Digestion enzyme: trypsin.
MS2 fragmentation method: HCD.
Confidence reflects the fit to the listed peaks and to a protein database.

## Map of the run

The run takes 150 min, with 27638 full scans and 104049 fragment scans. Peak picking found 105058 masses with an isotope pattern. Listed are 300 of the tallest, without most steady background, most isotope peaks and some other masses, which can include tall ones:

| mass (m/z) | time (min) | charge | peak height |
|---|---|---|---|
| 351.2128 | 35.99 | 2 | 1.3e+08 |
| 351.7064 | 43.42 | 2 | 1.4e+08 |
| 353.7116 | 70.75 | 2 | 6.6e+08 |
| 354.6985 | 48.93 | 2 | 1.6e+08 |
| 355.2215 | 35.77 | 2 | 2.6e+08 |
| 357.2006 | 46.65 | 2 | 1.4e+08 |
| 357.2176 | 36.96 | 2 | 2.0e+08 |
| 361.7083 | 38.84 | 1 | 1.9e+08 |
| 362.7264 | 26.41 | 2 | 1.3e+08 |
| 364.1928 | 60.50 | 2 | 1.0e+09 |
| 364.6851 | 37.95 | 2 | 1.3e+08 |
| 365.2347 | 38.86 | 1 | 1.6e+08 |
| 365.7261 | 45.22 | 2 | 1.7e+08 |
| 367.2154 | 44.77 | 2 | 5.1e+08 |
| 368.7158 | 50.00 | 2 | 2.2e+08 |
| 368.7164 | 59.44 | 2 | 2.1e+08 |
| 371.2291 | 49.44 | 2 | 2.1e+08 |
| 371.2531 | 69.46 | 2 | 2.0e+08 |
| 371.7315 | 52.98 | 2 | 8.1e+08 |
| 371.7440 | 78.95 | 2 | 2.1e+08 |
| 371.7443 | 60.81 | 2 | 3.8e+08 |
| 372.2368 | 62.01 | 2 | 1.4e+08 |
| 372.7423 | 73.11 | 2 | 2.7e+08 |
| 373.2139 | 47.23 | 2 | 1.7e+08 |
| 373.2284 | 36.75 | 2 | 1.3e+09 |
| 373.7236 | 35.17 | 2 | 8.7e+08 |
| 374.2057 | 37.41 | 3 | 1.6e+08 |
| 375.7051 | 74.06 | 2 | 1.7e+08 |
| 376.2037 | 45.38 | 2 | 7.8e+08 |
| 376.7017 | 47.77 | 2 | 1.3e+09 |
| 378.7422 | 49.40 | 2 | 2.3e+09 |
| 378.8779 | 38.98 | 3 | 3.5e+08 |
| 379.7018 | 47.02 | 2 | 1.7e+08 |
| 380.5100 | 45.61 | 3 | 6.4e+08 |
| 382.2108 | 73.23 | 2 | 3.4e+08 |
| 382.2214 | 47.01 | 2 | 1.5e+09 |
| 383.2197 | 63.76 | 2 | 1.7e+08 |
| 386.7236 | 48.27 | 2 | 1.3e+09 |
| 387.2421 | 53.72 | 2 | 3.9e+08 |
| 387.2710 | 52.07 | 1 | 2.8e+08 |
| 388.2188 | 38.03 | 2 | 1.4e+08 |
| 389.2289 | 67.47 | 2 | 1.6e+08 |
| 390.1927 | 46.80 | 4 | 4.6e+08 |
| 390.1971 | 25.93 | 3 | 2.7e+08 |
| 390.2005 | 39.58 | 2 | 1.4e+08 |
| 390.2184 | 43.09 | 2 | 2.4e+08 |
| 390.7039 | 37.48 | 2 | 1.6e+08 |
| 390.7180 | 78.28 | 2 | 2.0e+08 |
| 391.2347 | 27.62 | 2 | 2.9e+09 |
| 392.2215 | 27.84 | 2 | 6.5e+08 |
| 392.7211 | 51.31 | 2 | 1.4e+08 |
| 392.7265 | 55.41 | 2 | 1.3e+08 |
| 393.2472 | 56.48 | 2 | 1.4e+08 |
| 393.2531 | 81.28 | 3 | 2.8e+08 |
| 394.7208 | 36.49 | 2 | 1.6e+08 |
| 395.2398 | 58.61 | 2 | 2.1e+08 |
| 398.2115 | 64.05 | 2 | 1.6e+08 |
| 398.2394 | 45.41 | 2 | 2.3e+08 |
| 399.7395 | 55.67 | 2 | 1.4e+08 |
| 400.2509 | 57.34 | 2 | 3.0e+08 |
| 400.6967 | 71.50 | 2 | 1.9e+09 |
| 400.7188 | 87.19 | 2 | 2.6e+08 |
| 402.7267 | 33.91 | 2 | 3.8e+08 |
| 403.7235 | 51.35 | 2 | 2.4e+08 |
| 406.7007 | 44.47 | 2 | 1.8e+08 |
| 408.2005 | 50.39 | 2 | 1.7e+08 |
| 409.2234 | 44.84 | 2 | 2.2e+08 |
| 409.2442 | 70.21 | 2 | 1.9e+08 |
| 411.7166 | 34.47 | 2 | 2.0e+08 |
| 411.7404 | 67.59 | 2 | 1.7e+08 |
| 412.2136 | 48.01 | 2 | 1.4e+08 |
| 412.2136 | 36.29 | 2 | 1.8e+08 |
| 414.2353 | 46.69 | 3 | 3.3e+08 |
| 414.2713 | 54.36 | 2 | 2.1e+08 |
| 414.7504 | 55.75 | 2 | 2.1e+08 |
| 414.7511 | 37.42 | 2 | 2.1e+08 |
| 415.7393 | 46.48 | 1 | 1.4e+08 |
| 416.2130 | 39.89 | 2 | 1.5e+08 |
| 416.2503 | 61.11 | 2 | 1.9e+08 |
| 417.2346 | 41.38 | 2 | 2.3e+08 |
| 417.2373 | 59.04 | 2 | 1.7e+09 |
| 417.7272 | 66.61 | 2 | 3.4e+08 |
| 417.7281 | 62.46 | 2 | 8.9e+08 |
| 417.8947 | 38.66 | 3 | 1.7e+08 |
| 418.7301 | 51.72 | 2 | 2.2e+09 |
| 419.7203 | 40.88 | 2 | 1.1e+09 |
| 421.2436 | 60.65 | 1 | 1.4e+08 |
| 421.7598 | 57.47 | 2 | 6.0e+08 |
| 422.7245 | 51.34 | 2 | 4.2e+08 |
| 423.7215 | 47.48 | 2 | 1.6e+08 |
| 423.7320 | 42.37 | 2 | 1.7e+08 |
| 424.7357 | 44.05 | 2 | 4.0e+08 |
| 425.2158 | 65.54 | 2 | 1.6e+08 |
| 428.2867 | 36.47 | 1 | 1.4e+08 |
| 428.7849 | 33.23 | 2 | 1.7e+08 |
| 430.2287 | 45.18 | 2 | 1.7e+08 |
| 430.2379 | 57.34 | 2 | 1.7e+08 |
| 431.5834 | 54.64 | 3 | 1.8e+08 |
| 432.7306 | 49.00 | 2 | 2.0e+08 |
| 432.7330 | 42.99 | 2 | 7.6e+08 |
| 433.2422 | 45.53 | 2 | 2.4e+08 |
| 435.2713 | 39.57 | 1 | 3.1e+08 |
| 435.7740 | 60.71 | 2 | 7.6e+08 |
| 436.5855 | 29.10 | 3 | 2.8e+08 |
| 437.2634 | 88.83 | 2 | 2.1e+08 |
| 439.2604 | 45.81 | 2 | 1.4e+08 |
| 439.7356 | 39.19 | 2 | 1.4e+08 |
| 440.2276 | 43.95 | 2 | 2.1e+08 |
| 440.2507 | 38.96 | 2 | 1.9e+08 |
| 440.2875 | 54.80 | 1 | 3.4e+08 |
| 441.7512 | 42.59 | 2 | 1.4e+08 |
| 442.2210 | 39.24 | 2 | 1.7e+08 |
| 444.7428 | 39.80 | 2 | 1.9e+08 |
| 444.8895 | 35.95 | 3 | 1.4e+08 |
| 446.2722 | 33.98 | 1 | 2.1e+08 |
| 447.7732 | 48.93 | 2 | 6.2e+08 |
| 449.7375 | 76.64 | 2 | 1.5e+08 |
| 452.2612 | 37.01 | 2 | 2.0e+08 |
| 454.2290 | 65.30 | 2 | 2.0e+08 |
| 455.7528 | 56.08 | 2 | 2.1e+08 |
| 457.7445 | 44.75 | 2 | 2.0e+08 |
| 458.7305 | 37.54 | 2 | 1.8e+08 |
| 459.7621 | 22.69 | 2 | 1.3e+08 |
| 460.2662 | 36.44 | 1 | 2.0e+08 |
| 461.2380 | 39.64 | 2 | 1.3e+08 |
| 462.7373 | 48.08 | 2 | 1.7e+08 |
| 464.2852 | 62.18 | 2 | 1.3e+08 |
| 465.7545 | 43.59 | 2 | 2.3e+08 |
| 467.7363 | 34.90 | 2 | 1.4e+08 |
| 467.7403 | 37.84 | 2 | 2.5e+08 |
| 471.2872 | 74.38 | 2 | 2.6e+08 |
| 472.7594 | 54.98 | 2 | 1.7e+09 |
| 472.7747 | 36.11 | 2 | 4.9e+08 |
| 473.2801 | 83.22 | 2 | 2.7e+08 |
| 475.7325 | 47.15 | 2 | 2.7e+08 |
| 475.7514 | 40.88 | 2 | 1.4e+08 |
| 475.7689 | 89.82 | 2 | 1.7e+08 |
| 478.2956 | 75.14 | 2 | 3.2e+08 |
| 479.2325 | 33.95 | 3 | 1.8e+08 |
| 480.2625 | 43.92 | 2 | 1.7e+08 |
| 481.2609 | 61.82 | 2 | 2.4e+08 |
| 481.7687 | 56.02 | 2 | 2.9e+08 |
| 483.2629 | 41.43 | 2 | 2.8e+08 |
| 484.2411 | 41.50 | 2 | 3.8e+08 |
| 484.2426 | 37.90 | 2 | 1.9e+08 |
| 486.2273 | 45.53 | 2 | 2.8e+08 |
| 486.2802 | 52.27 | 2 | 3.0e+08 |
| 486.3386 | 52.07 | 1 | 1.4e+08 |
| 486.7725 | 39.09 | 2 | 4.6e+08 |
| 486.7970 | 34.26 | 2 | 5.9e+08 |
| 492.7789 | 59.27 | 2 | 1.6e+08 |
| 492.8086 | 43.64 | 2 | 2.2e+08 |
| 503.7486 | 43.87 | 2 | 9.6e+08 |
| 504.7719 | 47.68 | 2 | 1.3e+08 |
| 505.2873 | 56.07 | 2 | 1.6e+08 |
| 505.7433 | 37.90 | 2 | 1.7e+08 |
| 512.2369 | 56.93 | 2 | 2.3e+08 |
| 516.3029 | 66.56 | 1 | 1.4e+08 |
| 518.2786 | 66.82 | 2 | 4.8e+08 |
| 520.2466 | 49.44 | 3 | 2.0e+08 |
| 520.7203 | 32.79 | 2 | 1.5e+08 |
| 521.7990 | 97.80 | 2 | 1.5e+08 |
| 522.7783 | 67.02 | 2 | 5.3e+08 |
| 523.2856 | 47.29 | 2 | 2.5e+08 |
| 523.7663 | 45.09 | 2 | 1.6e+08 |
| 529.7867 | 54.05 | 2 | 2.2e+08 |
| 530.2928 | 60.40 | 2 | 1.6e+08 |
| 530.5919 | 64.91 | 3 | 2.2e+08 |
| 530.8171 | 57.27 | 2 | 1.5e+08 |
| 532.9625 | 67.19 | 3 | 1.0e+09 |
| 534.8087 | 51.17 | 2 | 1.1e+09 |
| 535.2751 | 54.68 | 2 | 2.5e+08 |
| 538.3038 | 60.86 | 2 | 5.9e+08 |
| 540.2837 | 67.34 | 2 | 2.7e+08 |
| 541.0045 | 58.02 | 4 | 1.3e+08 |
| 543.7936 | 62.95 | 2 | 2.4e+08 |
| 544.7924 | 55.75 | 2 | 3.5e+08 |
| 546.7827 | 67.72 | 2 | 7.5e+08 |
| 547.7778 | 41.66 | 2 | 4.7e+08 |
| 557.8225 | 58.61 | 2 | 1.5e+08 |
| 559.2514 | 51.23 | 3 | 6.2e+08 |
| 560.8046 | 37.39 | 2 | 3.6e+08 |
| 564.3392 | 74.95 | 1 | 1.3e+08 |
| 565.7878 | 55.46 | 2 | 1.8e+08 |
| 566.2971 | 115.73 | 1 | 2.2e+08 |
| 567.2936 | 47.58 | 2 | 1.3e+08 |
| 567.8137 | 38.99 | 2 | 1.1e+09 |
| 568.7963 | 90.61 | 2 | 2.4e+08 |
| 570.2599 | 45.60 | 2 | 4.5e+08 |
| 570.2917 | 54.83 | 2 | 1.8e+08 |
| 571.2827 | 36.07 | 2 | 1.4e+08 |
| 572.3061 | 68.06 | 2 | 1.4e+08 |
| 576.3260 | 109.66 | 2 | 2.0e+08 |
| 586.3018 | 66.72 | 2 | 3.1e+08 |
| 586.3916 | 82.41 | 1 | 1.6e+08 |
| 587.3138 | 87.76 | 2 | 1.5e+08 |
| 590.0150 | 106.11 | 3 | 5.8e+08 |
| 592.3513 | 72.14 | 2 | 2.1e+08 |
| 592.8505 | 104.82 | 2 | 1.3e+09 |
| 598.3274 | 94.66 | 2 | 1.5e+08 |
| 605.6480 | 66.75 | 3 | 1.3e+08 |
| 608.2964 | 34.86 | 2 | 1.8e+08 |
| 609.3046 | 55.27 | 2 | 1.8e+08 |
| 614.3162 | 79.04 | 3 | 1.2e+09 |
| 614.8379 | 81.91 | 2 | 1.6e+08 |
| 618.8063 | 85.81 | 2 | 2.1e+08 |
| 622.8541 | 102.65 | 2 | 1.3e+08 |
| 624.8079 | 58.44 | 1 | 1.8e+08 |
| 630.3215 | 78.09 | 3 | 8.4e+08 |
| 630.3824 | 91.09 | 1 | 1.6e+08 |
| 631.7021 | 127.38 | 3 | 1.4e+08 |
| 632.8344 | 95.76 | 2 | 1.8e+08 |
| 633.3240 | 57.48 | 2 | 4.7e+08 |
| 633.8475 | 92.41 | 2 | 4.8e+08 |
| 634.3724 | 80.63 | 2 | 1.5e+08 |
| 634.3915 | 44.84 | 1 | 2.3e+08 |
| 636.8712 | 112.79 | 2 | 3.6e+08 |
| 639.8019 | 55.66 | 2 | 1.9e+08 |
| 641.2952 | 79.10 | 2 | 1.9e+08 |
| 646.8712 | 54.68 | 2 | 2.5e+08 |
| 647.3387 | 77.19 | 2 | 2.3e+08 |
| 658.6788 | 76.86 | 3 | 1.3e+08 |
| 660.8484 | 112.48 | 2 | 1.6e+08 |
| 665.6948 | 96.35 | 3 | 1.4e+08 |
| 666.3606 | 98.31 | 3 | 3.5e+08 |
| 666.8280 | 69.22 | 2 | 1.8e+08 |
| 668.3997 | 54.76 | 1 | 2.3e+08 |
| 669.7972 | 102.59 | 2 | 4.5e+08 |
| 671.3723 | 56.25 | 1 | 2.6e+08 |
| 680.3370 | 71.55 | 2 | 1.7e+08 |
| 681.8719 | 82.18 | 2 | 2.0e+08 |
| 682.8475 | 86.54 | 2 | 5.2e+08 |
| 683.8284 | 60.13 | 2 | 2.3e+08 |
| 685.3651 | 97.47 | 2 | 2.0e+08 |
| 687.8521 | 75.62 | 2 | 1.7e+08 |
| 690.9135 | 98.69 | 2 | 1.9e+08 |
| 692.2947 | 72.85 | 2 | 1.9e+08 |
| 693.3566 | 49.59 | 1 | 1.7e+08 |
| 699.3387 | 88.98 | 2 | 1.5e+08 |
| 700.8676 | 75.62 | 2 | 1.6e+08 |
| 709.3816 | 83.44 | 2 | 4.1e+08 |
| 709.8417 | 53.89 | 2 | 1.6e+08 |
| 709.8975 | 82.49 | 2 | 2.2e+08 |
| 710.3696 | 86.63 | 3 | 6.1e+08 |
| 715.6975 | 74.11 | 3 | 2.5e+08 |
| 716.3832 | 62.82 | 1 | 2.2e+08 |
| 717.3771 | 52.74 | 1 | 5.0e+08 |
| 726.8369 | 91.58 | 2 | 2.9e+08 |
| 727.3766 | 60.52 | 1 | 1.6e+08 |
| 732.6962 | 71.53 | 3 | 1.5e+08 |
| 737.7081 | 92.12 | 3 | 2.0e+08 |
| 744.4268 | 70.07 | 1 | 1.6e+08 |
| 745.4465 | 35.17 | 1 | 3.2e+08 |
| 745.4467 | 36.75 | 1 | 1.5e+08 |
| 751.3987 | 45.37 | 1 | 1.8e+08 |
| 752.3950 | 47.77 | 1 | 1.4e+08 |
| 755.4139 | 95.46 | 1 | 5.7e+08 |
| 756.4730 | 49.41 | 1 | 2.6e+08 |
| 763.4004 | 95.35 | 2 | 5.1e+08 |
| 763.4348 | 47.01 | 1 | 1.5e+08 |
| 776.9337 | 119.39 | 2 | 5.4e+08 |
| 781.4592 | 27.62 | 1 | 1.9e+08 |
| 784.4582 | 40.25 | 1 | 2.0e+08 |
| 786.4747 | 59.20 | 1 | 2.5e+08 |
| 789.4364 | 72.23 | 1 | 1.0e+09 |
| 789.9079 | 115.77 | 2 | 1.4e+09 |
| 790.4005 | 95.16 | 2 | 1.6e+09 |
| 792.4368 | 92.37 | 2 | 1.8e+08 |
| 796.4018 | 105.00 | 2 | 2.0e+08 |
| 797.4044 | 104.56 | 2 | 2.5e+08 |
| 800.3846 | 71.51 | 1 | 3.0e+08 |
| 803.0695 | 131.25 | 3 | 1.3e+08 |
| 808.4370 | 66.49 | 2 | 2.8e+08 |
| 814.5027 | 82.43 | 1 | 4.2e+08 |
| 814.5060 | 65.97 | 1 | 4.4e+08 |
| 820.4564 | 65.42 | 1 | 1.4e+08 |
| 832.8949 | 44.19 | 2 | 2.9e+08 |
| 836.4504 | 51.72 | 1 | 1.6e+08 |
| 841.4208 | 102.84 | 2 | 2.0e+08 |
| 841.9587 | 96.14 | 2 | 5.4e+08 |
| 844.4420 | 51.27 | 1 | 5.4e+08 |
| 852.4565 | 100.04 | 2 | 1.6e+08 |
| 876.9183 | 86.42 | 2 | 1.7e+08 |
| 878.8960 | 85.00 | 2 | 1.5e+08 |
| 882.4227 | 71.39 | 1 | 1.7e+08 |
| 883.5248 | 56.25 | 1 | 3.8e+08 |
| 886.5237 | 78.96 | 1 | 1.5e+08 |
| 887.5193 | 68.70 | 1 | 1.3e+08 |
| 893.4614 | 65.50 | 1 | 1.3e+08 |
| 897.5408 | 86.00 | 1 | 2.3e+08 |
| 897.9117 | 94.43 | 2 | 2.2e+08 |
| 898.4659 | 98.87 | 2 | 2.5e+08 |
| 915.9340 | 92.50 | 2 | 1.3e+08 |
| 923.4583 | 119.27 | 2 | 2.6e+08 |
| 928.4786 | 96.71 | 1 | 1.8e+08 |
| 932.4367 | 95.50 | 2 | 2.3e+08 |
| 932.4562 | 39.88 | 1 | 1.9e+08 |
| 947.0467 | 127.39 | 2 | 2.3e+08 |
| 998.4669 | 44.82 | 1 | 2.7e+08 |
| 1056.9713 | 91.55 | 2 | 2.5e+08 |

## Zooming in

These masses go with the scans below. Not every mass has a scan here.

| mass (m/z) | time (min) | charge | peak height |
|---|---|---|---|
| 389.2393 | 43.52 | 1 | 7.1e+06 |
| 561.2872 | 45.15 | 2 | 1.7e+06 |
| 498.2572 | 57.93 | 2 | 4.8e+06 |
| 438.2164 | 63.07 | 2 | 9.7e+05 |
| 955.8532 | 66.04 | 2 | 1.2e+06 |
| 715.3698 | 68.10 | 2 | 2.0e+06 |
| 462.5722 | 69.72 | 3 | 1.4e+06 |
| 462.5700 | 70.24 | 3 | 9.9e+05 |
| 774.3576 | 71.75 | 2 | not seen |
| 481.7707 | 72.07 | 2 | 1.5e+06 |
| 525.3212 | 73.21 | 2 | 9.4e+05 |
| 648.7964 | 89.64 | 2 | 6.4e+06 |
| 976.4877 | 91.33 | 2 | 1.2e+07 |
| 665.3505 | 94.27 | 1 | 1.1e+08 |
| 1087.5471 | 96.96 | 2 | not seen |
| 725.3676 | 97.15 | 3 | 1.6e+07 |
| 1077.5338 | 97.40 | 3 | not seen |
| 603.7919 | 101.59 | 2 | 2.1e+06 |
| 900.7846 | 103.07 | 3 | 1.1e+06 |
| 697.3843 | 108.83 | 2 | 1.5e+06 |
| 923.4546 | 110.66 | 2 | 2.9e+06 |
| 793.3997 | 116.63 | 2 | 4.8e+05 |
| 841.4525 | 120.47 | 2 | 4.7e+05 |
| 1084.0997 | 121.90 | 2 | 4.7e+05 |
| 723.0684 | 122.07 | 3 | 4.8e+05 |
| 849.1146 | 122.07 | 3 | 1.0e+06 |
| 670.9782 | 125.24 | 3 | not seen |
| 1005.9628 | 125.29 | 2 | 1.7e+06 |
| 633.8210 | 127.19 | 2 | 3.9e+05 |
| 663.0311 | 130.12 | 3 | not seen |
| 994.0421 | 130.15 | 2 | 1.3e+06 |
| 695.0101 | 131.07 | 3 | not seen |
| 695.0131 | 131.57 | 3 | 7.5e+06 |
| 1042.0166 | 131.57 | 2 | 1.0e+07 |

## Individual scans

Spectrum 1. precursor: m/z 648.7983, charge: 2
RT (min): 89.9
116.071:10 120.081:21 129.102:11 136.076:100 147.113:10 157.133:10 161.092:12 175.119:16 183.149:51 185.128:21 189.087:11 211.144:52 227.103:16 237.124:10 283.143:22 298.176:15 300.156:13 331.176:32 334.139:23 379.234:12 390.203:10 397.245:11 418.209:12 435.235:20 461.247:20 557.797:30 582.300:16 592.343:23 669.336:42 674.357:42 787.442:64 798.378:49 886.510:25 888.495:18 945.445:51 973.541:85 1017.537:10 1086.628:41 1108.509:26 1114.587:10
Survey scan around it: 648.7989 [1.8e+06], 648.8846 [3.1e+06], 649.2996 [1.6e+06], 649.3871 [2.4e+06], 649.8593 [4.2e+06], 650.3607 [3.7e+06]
Putative peptide: STYFESFPYR, probability 0.99
Peak annotations:
175.119 → y1
435.235 → y3
582.300 → y4
669.336 → y5
798.378 → y6
945.445 → y7
1108.509 → y8
189.087 → b2
418.209 → y3-NH3
334.139 → b3-H2O
161.092 → a2
120.081 → Imm-F
136.076 → Imm-Y

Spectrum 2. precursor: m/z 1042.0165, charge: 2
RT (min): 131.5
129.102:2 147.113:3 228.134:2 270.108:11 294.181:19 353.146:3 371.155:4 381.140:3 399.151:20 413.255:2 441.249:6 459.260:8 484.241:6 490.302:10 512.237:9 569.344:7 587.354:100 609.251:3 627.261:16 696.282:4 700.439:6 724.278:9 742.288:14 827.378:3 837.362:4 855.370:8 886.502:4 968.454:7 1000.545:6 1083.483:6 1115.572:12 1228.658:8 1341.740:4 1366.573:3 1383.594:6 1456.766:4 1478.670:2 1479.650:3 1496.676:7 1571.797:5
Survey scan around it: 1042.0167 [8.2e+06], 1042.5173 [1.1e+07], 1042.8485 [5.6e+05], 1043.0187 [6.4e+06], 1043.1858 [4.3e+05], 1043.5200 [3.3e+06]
Putative peptide: PGDEIDDLIDNGEIPPVFK, probability 0.99
Peak annotations:
147.113 → y1
294.181 → y2
490.302 → y4
587.354 → y5
700.439 → y6
886.502 → y8
1000.545 → y9
1115.572 → y10
1228.658 → y11
1341.740 → y12
1456.766 → y13
1571.797 → y14
270.108 → b3
399.151 → b4
512.237 → b5
627.261 → b6
742.288 → b7
855.370 → b8
968.454 → b9
1083.483 → b10
1383.594 → b13
1496.676 → b14
129.102 → y1-H2O
381.140 → b4-H2O
609.251 → b6-H2O
724.278 → b7-H2O
837.362 → b8-H2O
1366.573 → b13-NH3
1478.670 → b14-H2O
1479.650 → b14-NH3
371.155 → a4
484.241 → a5
827.378 → a8
441.249 → int(PPVF)

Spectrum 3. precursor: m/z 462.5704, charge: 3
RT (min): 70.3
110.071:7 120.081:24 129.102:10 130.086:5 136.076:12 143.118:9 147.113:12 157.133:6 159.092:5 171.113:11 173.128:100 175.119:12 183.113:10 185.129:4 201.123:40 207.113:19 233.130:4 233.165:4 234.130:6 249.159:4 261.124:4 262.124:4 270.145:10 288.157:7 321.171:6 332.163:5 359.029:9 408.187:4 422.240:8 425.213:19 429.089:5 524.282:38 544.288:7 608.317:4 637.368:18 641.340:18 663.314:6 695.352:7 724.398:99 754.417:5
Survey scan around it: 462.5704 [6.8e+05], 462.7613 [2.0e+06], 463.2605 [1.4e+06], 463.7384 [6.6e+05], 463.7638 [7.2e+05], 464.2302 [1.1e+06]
Putative peptide: SFLALFHGNHDK, probability 0.30
Peak annotations:
147.113 → y1
129.102 → y1-H2O
130.086 → y1-NH3
207.113 → a2
110.071 → Imm-H
120.081 → Imm-F

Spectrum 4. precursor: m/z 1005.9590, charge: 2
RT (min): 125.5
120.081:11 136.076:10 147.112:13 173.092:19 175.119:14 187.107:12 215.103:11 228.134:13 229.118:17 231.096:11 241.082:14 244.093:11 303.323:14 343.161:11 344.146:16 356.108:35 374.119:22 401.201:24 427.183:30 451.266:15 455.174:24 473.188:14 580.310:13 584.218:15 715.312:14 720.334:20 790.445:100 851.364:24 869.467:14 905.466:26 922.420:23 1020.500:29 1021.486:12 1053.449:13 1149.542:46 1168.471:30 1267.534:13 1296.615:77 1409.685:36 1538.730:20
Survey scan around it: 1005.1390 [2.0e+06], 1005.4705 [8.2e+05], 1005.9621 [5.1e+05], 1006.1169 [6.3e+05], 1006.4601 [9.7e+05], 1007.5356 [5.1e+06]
Putative peptide: EEDVELFEDDPIEYIR, probability 0.99
Peak annotations:
175.119 → y1
451.266 → y3
580.310 → y4
790.445 → y6
905.466 → y7
1020.500 → y8
1149.542 → y9
1296.615 → y10
1409.685 → y11
1538.730 → y12
374.119 → b3
473.188 → b4
715.312 → b6
241.082 → b2-H2O
356.108 → b3-H2O
455.174 → b4-H2O
584.218 → b5-H2O
231.096 → a2
187.107 → int(DV-CO)
215.103 → int(DV)
229.118 → int(VE)
344.146 → int(EDV)
120.081 → Imm-F
136.076 → Imm-Y

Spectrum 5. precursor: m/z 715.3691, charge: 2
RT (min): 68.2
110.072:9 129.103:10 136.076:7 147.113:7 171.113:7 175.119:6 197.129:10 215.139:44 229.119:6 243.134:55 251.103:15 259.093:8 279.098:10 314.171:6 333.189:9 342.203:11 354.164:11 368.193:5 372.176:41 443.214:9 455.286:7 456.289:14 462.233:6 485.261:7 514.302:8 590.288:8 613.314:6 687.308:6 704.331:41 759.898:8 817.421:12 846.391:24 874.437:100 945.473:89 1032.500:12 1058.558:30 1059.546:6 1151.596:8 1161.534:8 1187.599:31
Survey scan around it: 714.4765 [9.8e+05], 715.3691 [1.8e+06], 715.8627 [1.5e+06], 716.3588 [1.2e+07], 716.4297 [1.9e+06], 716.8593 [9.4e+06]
Putative peptide: LEELAGINQEASR, probability 0.99
Peak annotations:
175.119 → y1
333.189 → y3
462.233 → y4
590.288 → y5
704.331 → y6
817.421 → y7
874.437 → y8
945.473 → y9
1058.558 → y10
1187.599 → y11
243.134 → b2
372.176 → b3
485.261 → b4
613.314 → b6
687.308 → y6-NH3
354.164 → b3-H2O
215.139 → a2
171.113 → int(GI)
259.093 → int(EE)
314.171 → int(ELA)
443.214 → int(EELA)

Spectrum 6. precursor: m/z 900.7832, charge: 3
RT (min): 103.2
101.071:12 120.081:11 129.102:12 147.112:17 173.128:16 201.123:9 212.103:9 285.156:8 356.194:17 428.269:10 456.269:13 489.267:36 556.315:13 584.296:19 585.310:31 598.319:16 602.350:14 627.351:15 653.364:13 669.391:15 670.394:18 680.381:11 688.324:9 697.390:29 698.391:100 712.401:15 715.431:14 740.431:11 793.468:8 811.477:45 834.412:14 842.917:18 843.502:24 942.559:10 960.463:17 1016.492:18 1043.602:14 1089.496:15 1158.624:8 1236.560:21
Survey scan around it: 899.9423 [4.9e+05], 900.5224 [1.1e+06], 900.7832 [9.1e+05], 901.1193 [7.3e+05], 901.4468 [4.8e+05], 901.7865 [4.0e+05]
Putative peptide: TGVTNISDLDPNSNNDTVQIQEVVK, probability 0.90
Peak annotations:
147.112 → y1
173.128 → y3++
602.350 → y5
715.431 → y6
843.502 → y7
942.559 → y8
1043.602 → y9
1158.624 → y10
842.917 → y15++
1016.492 → b10
129.102 → y1-H2O
834.412 → y15-NH3++
101.071 → Imm-Q

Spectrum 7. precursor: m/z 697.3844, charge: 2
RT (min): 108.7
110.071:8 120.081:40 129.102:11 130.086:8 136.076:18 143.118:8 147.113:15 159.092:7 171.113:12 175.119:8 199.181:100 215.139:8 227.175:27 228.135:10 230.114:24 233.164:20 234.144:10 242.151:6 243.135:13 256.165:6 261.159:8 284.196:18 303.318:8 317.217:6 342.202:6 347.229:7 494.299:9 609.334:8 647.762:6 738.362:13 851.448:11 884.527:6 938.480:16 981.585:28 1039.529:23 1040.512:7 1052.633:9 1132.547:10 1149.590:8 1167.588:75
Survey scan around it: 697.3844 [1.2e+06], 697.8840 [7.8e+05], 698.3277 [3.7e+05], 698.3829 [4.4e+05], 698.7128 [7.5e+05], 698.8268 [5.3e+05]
Putative peptide: IIGATSIEDFISK, probability 0.99
Peak annotations:
147.113 → y1
234.144 → y2
347.229 → y3
494.299 → y4
738.362 → y6
851.448 → y7
938.480 → y8
1039.529 → y9
1167.588 → y11
227.175 → b2
284.196 → b3
129.102 → y1-H2O
130.086 → y1-NH3
199.181 → a2
143.118 → int(IG-CO)
171.113 → int(IG)
215.139 → int(IE-CO)
230.114 → int(GAT)
233.164 → int(FI-CO)
242.151 → int(IGA)
243.135 → int(IE)
261.159 → int(FI)
120.081 → Imm-F

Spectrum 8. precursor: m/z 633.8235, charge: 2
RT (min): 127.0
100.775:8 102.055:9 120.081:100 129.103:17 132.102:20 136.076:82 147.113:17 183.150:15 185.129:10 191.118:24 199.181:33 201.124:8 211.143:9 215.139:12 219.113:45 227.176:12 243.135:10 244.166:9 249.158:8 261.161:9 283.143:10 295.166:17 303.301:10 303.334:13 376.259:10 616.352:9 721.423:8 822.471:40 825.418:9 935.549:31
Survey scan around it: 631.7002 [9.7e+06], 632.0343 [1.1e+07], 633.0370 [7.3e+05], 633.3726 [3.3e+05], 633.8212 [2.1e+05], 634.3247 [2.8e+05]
Putative peptide: not identified

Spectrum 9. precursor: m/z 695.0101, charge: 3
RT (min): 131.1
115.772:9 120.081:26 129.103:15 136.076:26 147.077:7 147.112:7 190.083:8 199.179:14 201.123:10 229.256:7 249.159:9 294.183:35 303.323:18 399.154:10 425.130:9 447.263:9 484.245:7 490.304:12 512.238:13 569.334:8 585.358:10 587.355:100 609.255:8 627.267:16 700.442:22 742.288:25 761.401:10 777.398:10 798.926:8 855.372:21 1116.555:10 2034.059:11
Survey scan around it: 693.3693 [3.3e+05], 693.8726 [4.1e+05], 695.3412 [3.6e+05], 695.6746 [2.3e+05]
Same neutral mass as scan 2, in a different charge state and at about the same time. The peaks in common include that scan's b6, b7, b8, y1, y2, y4, y5 and y6.
Putative peptide: PGDEIDDLIDNGEIPPVFK, probability 0.99
Peak annotations:
147.112 → y1
294.183 → y2
490.304 → y4
587.355 → y5
700.442 → y6
399.154 → b4
512.238 → b5
627.267 → b6
742.288 → b7
855.372 → b8
129.103 → y1-H2O
777.398 → y14-H2O++
609.255 → b6-H2O
484.245 → a5
120.081 → Imm-F

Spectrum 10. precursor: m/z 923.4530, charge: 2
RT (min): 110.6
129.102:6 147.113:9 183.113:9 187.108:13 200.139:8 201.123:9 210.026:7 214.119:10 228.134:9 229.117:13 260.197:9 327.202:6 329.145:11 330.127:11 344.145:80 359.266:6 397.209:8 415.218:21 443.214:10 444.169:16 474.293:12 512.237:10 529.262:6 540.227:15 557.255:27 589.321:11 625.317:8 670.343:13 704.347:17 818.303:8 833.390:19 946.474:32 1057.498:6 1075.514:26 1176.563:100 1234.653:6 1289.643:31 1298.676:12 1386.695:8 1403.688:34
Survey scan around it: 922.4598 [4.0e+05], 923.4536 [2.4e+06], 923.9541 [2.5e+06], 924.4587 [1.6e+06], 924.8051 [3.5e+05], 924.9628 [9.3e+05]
Putative peptide: IDDVNITELEDDDVLK, probability 0.99
Peak annotations:
147.113 → y1
260.197 → y2
359.266 → y3
474.293 → y4
589.321 → y5
704.347 → y6
833.390 → y7
946.474 → y8
1075.514 → y9
1176.563 → y10
1289.643 → y11
1403.688 → y12
229.117 → b2
344.145 → b3
443.214 → b4
557.255 → b5
670.343 → b6
129.102 → y1-H2O
1057.498 → y9-H2O
529.262 → y9-H2O++
540.227 → b5-NH3
201.123 → a2
415.218 → a4
200.139 → int(NI-CO)
214.119 → int(VN)
228.134 → int(NI)
327.202 → int(VNI)
329.145 → int(DVN)
330.127 → int(DDV)

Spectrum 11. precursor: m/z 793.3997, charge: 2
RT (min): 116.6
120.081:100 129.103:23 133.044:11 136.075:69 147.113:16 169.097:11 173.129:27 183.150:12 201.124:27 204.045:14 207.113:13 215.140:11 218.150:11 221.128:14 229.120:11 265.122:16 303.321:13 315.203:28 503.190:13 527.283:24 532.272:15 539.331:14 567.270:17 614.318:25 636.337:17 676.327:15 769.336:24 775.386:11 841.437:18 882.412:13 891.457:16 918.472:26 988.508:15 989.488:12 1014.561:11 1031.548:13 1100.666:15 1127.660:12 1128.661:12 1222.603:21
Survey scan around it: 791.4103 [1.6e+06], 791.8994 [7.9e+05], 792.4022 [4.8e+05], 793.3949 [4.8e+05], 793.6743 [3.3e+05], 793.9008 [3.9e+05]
Putative peptide: SLYSFFNISPDAPK, probability 0.98
Peak annotations:
147.113 → y1
315.203 → y3
527.283 → y5
614.318 → y6
841.437 → y8
988.508 → y9
1222.603 → y11
201.124 → b2
129.103 → y1-H2O
173.129 → a2
169.097 → int(AP)
120.081 → Imm-F
136.075 → Imm-Y

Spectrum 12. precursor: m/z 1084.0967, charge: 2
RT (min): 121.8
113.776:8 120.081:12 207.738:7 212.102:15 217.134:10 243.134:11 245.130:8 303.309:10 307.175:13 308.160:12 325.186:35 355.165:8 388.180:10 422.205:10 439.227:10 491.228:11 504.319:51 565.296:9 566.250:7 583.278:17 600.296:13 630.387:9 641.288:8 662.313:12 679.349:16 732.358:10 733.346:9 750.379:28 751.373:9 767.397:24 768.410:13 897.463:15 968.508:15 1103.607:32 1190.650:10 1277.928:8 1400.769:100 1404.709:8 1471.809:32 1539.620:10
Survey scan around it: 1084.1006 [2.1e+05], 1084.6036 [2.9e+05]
Putative peptide: NPLNSGLAPLSPSTSNIPFLK, probability 0.90
Peak annotations:
504.319 → y4
1103.607 → y10
1190.650 → y11
1400.769 → y13
1471.809 → y14
212.102 → b2
325.186 → b3
439.227 → b4
583.278 → b6
767.397 → b8
307.175 → b3-H2O
308.160 → b3-NH3
422.205 → b4-NH3
566.250 → b6-NH3
679.349 → b7-NH3
750.379 → b8-NH3
217.134 → int(PF-CO)
245.130 → int(PF)
600.296 → int(PSTSNI)
120.081 → Imm-F

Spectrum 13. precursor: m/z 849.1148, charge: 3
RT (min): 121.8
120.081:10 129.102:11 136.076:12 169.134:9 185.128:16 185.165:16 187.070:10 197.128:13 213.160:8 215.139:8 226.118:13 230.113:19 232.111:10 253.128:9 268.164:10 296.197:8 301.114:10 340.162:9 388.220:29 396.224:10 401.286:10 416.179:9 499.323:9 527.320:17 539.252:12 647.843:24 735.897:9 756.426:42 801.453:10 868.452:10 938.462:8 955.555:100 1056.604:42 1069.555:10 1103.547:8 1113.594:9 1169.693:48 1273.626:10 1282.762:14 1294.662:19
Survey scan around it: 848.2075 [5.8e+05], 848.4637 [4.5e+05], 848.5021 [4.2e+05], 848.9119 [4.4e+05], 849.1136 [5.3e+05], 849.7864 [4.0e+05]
Putative peptide: YTANDFILISLPQNAQPVTAPGSK, probability 0.60
Peak annotations:
388.220 → y4
756.426 → y8
1069.555 → y11
1294.662 → y13
647.843 → y13++
938.462 → b8
129.102 → y1-H2O
226.118 → int(APG)
301.114 → int(AND)
340.162 → int(PQN)
396.224 → int(AQPV)
120.081 → Imm-F
136.076 → Imm-Y

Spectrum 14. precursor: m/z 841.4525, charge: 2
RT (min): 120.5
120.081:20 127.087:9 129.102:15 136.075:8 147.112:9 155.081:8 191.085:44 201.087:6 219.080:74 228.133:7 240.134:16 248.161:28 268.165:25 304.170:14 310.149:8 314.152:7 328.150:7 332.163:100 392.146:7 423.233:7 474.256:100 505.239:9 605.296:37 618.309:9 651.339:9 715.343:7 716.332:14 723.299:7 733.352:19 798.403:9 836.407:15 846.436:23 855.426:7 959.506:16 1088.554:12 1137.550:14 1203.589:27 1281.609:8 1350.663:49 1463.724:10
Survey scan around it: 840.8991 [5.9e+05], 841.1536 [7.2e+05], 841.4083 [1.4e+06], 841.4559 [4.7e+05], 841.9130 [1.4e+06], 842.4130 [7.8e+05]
Putative peptide: ATHILDFGPGGASGLGVL, probability 0.90
Peak annotations:
310.149 → b3
423.233 → b4
651.339 → b6
798.403 → b7
855.426 → b8
1137.550 → b12
1281.609 → b14
155.081 → b2-H2O
120.081 → Imm-F

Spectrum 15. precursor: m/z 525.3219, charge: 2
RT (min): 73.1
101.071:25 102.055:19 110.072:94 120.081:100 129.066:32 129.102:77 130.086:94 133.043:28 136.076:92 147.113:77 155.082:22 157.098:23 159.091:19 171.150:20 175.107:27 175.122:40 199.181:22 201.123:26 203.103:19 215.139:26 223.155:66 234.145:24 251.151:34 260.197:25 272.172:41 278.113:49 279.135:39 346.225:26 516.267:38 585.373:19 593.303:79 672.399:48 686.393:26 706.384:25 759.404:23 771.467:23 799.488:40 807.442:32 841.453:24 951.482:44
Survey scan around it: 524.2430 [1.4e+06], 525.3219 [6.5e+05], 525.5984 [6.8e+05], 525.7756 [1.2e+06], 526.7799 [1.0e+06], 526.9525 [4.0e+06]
Putative peptide: HILPLLESK, probability 0.90
Peak annotations:
147.113 → y1
234.145 → y2
799.488 → y7
251.151 → b2
129.102 → y1-H2O
130.086 → y1-NH3
346.225 → b3-H2O
223.155 → a2
102.055 → Imm-E
110.072 → Imm-H

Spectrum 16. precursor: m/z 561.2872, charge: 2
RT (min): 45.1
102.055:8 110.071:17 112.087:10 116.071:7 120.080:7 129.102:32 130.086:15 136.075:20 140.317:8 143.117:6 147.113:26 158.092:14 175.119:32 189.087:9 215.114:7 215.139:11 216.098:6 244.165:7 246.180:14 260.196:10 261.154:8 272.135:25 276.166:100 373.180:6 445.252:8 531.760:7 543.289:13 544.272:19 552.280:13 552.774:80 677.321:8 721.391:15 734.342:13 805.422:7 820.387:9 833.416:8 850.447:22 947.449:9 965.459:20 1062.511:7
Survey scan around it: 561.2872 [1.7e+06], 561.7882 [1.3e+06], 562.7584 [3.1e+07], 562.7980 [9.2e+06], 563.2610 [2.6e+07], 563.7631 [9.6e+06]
Putative peptide: RDEYLGVGGR, probability 0.99
Peak annotations:
175.119 → y1
445.252 → y5
721.391 → y7
850.447 → y8
965.459 → y9
272.135 → b2
677.321 → b5
734.342 → b6
833.416 → b7
947.449 → b9
158.092 → y1-NH3
215.114 → y2-NH3
373.180 → a3
805.422 → a7
552.280 → precursor-H2O++
552.774 → precursor-NH3++
102.055 → Imm-E
112.087 → Imm-R-NH3
136.075 → Imm-Y

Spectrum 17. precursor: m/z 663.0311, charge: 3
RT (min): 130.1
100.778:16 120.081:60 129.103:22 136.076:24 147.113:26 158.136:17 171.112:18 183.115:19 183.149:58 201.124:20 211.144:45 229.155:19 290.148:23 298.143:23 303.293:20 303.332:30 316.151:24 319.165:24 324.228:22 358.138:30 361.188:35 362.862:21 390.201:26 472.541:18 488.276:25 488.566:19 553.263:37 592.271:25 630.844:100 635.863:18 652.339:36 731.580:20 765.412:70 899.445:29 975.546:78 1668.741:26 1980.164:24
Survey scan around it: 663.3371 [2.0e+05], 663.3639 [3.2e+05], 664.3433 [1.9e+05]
Putative peptide: VTDLLNQDLPILVYAGDK, probability 0.99
Peak annotations:
147.113 → y1
319.165 → y3
390.201 → y4
553.263 → y5
652.339 → y6
765.412 → y7
975.546 → y9
488.276 → y9++
201.124 → b2
316.151 → b3
899.445 → b8
129.103 → y1-H2O
183.115 → b2-H2O
298.143 → b3-H2O
183.149 → int(LP-CO)
211.144 → int(LP)
324.228 → int(LPI)
358.138 → int(NQD)
136.076 → Imm-Y

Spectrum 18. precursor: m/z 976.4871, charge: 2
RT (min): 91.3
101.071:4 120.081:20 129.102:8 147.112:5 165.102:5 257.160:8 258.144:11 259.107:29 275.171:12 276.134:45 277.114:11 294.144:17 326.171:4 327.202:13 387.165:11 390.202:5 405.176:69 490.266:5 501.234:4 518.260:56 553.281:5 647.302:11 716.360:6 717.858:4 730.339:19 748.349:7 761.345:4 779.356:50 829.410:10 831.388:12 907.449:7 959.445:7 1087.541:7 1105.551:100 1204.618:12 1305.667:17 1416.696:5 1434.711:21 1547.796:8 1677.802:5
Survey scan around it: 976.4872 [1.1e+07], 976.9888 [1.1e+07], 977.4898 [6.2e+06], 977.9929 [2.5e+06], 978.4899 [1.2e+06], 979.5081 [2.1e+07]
Putative peptide: not identified

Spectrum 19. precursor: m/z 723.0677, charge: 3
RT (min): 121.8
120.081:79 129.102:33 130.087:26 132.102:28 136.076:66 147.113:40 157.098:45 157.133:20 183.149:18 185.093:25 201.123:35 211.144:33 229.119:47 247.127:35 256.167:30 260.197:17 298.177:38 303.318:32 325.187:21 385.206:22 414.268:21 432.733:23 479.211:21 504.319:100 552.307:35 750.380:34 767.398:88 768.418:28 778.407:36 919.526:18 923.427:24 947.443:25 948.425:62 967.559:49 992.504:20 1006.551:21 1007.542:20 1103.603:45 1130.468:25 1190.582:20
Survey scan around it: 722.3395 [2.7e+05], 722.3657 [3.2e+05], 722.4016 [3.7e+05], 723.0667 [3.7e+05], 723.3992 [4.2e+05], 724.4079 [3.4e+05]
Same neutral mass as scan 12, at another charge and at about the same time. Recurring here: scan 12's b3, b8, y4 and y10.
Putative peptide: NPLNSGLAPLSPSTSNIPFLK, probability 0.90
Peak annotations:
147.113 → y1
260.197 → y2
504.319 → y4
919.526 → y8
1006.551 → y9
1103.603 → y10
552.307 → y10++
325.187 → b3
767.398 → b8
129.102 → y1-H2O
130.087 → y1-NH3
750.380 → b8-NH3
298.177 → int(PLS)
385.206 → int(LSPS)
120.081 → Imm-F

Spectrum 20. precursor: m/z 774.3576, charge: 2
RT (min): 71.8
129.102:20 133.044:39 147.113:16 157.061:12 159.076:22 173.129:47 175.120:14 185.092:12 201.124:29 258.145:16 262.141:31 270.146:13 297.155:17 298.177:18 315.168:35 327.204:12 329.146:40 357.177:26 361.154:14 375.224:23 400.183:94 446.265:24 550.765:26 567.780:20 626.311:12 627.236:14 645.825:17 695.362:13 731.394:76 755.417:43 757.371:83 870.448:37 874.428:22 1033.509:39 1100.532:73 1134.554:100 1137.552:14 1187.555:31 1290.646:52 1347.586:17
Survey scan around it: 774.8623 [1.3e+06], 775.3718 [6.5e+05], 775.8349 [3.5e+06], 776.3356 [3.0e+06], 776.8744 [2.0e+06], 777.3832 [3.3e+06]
Putative peptide: SLC(+57.02)SPEFTYQTSK, probability 0.99
Peak annotations:
147.113 → y1
626.311 → y5
874.428 → y7
1100.532 → y9
550.765 → y9++
1187.555 → y10
1347.586 → y11
201.124 → b2
361.154 → b3
129.102 → y1-H2O
173.129 → a2
133.044 → Imm-C(cam)

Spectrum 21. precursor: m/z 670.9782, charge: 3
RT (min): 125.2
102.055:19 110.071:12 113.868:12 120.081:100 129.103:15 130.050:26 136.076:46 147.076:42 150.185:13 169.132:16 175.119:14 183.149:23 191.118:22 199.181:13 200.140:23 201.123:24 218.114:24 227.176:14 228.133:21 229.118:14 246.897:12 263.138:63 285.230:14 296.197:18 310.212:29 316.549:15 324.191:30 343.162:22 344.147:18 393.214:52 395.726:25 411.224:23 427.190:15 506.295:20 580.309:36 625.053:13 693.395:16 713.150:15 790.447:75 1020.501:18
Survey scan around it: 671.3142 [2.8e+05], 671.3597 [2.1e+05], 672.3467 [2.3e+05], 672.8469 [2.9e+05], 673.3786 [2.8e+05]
The same neutral mass as scan 4, in a different charge state and at about the same time. Recurring here: that scan's y1, y4, y6 and y8.
Putative peptide: EEDVELFEDDPIEYIR, probability 0.90
Peak annotations:
175.119 → y1
580.309 → y4
693.395 → y5
790.447 → y6
395.726 → y6++
1020.501 → y8
102.055 → a1
344.147 → int(EDV)
120.081 → Imm-F
136.076 → Imm-Y

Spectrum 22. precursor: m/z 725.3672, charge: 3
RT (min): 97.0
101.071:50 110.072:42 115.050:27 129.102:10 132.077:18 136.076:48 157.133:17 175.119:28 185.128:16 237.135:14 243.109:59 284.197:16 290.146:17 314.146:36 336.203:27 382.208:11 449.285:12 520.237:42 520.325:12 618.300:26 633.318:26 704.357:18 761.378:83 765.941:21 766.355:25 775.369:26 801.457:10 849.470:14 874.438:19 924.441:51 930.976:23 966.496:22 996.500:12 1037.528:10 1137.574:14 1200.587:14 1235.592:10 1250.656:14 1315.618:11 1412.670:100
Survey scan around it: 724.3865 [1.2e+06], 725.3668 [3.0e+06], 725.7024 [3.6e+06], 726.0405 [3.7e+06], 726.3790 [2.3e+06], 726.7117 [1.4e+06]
Putative peptide: GGQAIVVHPDYLYGAITEDR, probability 0.99
Peak annotations:
175.119 → y1
290.146 → y2
520.237 → y4
633.318 → y5
704.357 → y6
761.378 → y7
924.441 → y8
1037.528 → y9
1200.587 → y10
1315.618 → y11
1412.670 → y12
775.369 → y13++
874.438 → y15++
930.976 → y16++
966.496 → y17++
115.050 → b2
243.109 → b3
314.146 → b4
1137.574 → b11
1250.656 → b12
766.355 → y13-H2O++
157.133 → int(AI-CO)
185.128 → int(AI)
237.135 → int(VH)
284.197 → int(AIV)
336.203 → int(VVH)
449.285 → int(IVVH)
101.071 → Imm-Q
110.072 → Imm-H
136.076 → Imm-Y

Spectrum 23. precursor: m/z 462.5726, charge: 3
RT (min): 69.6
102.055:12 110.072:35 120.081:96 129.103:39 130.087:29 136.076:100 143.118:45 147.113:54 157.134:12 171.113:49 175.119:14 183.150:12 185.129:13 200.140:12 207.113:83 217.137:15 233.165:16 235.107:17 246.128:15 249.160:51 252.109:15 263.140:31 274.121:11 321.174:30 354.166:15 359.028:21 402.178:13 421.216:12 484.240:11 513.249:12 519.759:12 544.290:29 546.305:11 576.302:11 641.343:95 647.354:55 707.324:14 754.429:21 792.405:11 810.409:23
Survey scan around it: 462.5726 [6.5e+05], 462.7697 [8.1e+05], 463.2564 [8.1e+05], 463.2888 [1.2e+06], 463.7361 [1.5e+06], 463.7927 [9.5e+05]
Putative peptide: SFLALFHGNHDK, probability 0.99
Peak annotations:
147.113 → y1
513.249 → y4
707.324 → y6
354.166 → y6++
484.240 → y8++
519.759 → y9++
576.302 → y10++
235.107 → b2
129.103 → y1-H2O
130.087 → y1-NH3
207.113 → a2
110.072 → Imm-H
120.081 → Imm-F

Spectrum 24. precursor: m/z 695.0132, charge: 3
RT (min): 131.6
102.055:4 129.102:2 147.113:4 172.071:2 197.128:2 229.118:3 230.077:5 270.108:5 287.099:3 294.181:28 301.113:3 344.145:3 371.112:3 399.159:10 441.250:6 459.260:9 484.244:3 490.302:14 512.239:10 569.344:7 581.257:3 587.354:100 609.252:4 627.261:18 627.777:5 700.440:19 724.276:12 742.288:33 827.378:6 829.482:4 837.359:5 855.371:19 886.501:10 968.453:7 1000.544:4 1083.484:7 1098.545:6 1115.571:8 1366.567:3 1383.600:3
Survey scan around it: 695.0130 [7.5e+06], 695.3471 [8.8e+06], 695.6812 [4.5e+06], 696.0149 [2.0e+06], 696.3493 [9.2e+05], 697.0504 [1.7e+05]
The same neutral mass as scan 2, at another charge and at about the same time. Shared peaks include scan 2's y1, y2, y4, y5, y6, y8, y9 and y10.
Putative peptide: PGDEIDDLIDNGEIPPVFK, probability 0.99
Peak annotations:
147.113 → y1
294.181 → y2
197.128 → y3++
490.302 → y4
587.354 → y5
700.440 → y6
829.482 → y7
886.501 → y8
1000.544 → y9
1115.571 → y10
270.108 → b3
512.239 → b5
627.261 → b6
742.288 → b7
855.371 → b8
968.453 → b9
1083.484 → b10
1383.600 → b13
129.102 → y1-H2O
1098.545 → y10-NH3
609.252 → b6-H2O
724.276 → b7-H2O
837.359 → b8-H2O
1366.567 → b13-NH3
827.378 → a8
172.071 → int(NG)
229.118 → int(ID)
230.077 → int(DN)
287.099 → int(DNG)
301.113 → int(NGE)
344.145 → int(IDD)
441.250 → int(PPVF)
102.055 → Imm-E

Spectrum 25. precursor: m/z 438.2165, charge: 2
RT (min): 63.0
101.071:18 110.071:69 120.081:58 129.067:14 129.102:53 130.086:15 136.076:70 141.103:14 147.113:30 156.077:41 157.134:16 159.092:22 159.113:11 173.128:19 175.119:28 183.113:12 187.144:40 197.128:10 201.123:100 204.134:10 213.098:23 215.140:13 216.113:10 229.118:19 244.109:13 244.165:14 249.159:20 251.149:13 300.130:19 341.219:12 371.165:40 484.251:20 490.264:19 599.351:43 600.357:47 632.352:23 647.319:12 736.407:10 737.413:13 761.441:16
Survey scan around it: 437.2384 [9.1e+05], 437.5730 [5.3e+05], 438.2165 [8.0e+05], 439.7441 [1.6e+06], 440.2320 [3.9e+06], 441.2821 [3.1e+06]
Putative peptide: DLYIASGH, probability 0.99
Peak annotations:
156.077 → y1
213.098 → y2
300.130 → y3
371.165 → y4
484.251 → y5
647.319 → y6
229.118 → b2
201.123 → a2
110.071 → Imm-H
136.076 → Imm-Y

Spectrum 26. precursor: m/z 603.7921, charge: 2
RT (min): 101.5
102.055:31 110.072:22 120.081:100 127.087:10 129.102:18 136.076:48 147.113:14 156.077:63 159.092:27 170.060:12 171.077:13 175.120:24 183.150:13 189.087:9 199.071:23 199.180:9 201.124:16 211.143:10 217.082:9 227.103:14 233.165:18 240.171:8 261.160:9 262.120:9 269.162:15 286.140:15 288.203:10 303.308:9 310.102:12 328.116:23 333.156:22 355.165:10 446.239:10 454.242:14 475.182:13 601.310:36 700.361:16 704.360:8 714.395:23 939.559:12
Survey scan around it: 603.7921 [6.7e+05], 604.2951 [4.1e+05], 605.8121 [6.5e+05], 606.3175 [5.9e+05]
Putative peptide: ESEFLFNAIH, probability 0.99
Peak annotations:
156.077 → y1
269.162 → y2
454.242 → y4
601.310 → y5
714.395 → y6
217.082 → b2
199.071 → b2-H2O
328.116 → b3-H2O
475.182 → b4-H2O
102.055 → a1
189.087 → a2
233.165 → int(FL-CO)
261.160 → int(FL)
262.120 → int(FN)
333.156 → int(FNA)
446.239 → int(LFNA)
110.072 → Imm-H
120.081 → Imm-F

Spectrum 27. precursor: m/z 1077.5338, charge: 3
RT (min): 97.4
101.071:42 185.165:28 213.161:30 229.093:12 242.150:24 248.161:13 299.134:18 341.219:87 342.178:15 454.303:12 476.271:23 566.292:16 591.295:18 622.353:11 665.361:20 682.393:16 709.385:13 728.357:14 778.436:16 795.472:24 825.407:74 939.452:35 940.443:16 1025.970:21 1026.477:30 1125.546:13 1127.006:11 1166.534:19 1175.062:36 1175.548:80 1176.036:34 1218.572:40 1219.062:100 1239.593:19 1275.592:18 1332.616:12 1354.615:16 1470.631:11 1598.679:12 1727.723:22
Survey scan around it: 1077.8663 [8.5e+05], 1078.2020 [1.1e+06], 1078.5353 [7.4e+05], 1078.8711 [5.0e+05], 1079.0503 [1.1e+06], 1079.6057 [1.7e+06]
Putative peptide: VLQLNNISPNSPLIEEDDNSVNPHDEVTK, probability 0.99
Peak annotations:
248.161 → y2
476.271 → y4
591.295 → y5
728.357 → y6
825.407 → y7
939.452 → y8
1125.546 → y10
1239.593 → y11
1354.615 → y12
1598.679 → y14
1727.723 → y15
1025.970 → y18++
1175.062 → y21++
1218.572 → y22++
213.161 → b2
341.219 → b3
454.303 → b4
682.393 → b6
795.472 → b7
1166.534 → y21-NH3++
665.361 → b6-NH3
778.436 → b7-NH3
185.165 → a2
229.093 → int(NN)
242.150 → int(LQ)
299.134 → int(SPN)
342.178 → int(LNN)
622.353 → int(PNSPLI)
101.071 → Imm-Q
1026.477 → y18++ isotope

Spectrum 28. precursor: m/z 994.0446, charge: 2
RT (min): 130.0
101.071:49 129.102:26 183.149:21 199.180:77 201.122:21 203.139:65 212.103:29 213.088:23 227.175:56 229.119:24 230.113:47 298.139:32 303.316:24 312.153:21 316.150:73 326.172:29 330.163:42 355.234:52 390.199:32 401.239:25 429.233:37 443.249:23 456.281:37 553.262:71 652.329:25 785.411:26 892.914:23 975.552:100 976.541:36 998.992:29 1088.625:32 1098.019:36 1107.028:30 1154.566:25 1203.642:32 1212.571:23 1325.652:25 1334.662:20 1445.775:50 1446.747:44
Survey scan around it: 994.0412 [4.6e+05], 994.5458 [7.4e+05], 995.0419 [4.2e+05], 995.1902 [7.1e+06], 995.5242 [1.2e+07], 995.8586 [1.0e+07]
Same neutral mass as scan 17, in a different charge state and at about the same time. Shared peaks include that scan's b2, b3, y4, y5, y6 and y9.
Putative peptide: VTDLLNQDLPILVYAGDK, probability 0.99
Peak annotations:
390.199 → y4
553.262 → y5
652.329 → y6
975.552 → y9
1088.625 → y10
1203.642 → y11
1445.775 → y13
201.122 → b2
316.150 → b3
429.233 → b4
129.102 → y1-H2O
298.139 → b3-H2O
401.239 → a4
312.153 → int(TDL-H2O)
326.172 → int(DLP)
330.163 → int(TDL)
443.249 → int(TDLL)
101.071 → Imm-Q

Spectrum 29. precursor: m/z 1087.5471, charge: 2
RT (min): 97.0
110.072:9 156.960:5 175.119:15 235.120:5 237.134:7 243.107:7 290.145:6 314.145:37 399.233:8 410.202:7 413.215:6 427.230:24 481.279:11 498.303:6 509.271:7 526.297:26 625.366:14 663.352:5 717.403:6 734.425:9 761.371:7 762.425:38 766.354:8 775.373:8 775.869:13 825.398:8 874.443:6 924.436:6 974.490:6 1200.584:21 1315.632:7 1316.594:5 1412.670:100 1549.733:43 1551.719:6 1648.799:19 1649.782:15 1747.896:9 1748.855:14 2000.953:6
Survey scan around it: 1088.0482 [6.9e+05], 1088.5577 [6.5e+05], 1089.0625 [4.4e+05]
Same neutral mass as scan 22, at another charge and at about the same time. Recurring here: that scan's y2, y7, y8, y10, y11, y12, y13++ and y15++.
Putative peptide: GGQAIVVHPDYLYGAITEDR, probability 0.99
Peak annotations:
175.119 → y1
290.145 → y2
761.371 → y7
924.436 → y8
1200.584 → y10
1315.632 → y11
1412.670 → y12
1549.733 → y13
775.373 → y13++
1648.799 → y14
1747.896 → y15
874.443 → y15++
243.107 → b3
314.145 → b4
427.230 → b5
526.297 → b6
625.366 → b7
762.425 → b8
974.490 → b10
766.354 → y13-H2O++
410.202 → b5-NH3
509.271 → b6-NH3
399.233 → a5
498.303 → a6
734.425 → a8
235.120 → int(HP)
237.134 → int(VH)
110.072 → Imm-H
775.869 → y13++ isotope

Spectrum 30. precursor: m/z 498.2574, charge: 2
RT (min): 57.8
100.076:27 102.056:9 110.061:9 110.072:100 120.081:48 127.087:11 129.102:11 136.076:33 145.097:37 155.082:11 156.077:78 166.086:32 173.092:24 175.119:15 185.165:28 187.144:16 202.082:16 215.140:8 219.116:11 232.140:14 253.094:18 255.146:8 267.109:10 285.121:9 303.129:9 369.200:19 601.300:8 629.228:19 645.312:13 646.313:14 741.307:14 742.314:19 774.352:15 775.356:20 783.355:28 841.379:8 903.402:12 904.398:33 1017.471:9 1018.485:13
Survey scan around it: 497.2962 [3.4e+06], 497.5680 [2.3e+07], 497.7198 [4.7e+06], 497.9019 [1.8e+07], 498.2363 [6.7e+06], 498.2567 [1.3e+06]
Putative peptide: VLGTSDFEK, probability 0.60
Peak annotations:
783.355 → y7
129.102 → y1-H2O
185.165 → a2
102.056 → Imm-E
120.081 → Imm-F

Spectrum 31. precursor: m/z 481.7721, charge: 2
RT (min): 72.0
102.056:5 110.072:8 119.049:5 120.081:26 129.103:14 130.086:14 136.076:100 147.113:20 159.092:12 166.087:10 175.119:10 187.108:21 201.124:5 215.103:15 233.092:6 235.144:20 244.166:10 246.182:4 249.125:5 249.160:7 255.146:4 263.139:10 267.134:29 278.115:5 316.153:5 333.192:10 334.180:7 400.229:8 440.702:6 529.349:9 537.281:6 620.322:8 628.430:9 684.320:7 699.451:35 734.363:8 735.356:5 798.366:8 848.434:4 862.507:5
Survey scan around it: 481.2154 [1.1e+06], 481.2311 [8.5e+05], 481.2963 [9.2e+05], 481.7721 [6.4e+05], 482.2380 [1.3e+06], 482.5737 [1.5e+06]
Putative peptide: ENLNVFVK, probability 0.50
Peak annotations:
147.113 → y1
246.182 → y2
129.103 → y1-H2O
130.086 → y1-NH3
102.056 → a1
120.081 → Imm-F

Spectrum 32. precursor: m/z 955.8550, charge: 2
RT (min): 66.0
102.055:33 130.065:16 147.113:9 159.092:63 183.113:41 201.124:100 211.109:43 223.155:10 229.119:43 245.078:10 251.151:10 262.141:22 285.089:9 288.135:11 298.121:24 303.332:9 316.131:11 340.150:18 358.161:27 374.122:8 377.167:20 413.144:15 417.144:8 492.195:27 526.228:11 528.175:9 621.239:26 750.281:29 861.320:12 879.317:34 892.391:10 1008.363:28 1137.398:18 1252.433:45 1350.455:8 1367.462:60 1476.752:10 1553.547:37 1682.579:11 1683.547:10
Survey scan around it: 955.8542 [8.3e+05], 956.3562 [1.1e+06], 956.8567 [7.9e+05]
Putative peptide: EVEWDDEEEEEDDDK, probability 0.99
Peak annotations:
147.113 → y1
262.141 → y2
377.167 → y3
492.195 → y4
621.239 → y5
750.281 → y6
879.317 → y7
1008.363 → y8
1137.398 → y9
1252.433 → y10
1367.462 → y11
1553.547 → y12
1682.579 → y13
229.119 → b2
358.161 → b3
861.320 → y7-H2O
211.109 → b2-H2O
340.150 → b3-H2O
526.228 → b4-H2O
102.055 → a1
201.124 → a2
245.078 → int(DE)
288.135 → int(EW-CO)
298.121 → int(EW-H2O)
316.131 → int(EW)
374.122 → int(DEE)
417.144 → int(WDD)
159.092 → Imm-W

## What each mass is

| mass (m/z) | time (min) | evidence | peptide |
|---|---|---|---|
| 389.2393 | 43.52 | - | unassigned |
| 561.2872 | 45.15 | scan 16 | RDEYLGVGGR |
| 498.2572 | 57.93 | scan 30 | VLGTSDFEK (uncertain) |
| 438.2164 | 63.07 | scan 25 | DLYIASGH |
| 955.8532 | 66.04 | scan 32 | EVEWDDEEEEEDDDK |
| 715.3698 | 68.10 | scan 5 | LEELAGINQEASR |
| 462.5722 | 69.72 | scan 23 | SFLALFHGNHDK |
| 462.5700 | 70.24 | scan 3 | SFLALFHGNHDK (only a guess) |
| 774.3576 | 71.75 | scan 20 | SLC(+57.02)SPEFTYQTSK |
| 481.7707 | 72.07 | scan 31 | ENLNVFVK (uncertain) |
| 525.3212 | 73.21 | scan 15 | HILPLLESK |
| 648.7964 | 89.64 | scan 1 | STYFESFPYR |
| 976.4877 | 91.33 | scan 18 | unassigned |
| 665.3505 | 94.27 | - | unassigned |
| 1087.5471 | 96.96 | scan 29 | GGQAIVVHPDYLYGAITEDR |
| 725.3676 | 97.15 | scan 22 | GGQAIVVHPDYLYGAITEDR |
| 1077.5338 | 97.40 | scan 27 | VLQLNNISPNSPLIEEDDNSVNPHDEVTK |
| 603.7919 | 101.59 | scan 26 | ESEFLFNAIH |
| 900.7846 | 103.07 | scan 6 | TGVTNISDLDPNSNNDTVQIQEVVK |
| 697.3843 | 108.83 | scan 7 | IIGATSIEDFISK |
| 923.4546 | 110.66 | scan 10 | IDDVNITELEDDDVLK |
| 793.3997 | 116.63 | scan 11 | SLYSFFNISPDAPK |
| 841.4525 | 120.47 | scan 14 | ATHILDFGPGGASGLGVL |
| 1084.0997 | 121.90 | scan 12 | NPLNSGLAPLSPSTSNIPFLK |
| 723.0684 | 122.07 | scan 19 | NPLNSGLAPLSPSTSNIPFLK |
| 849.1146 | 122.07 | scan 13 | YTANDFILISLPQNAQPVTAPGSK (uncertain) |
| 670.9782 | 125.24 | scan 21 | EEDVELFEDDPIEYIR |
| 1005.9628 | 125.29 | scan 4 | EEDVELFEDDPIEYIR |
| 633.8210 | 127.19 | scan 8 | unassigned |
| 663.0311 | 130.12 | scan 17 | VTDLLNQDLPILVYAGDK |
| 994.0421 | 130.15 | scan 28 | VTDLLNQDLPILVYAGDK |
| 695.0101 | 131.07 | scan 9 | PGDEIDDLIDNGEIPPVFK |
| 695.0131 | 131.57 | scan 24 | PGDEIDDLIDNGEIPPVFK |
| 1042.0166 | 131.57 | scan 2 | PGDEIDDLIDNGEIPPVFK |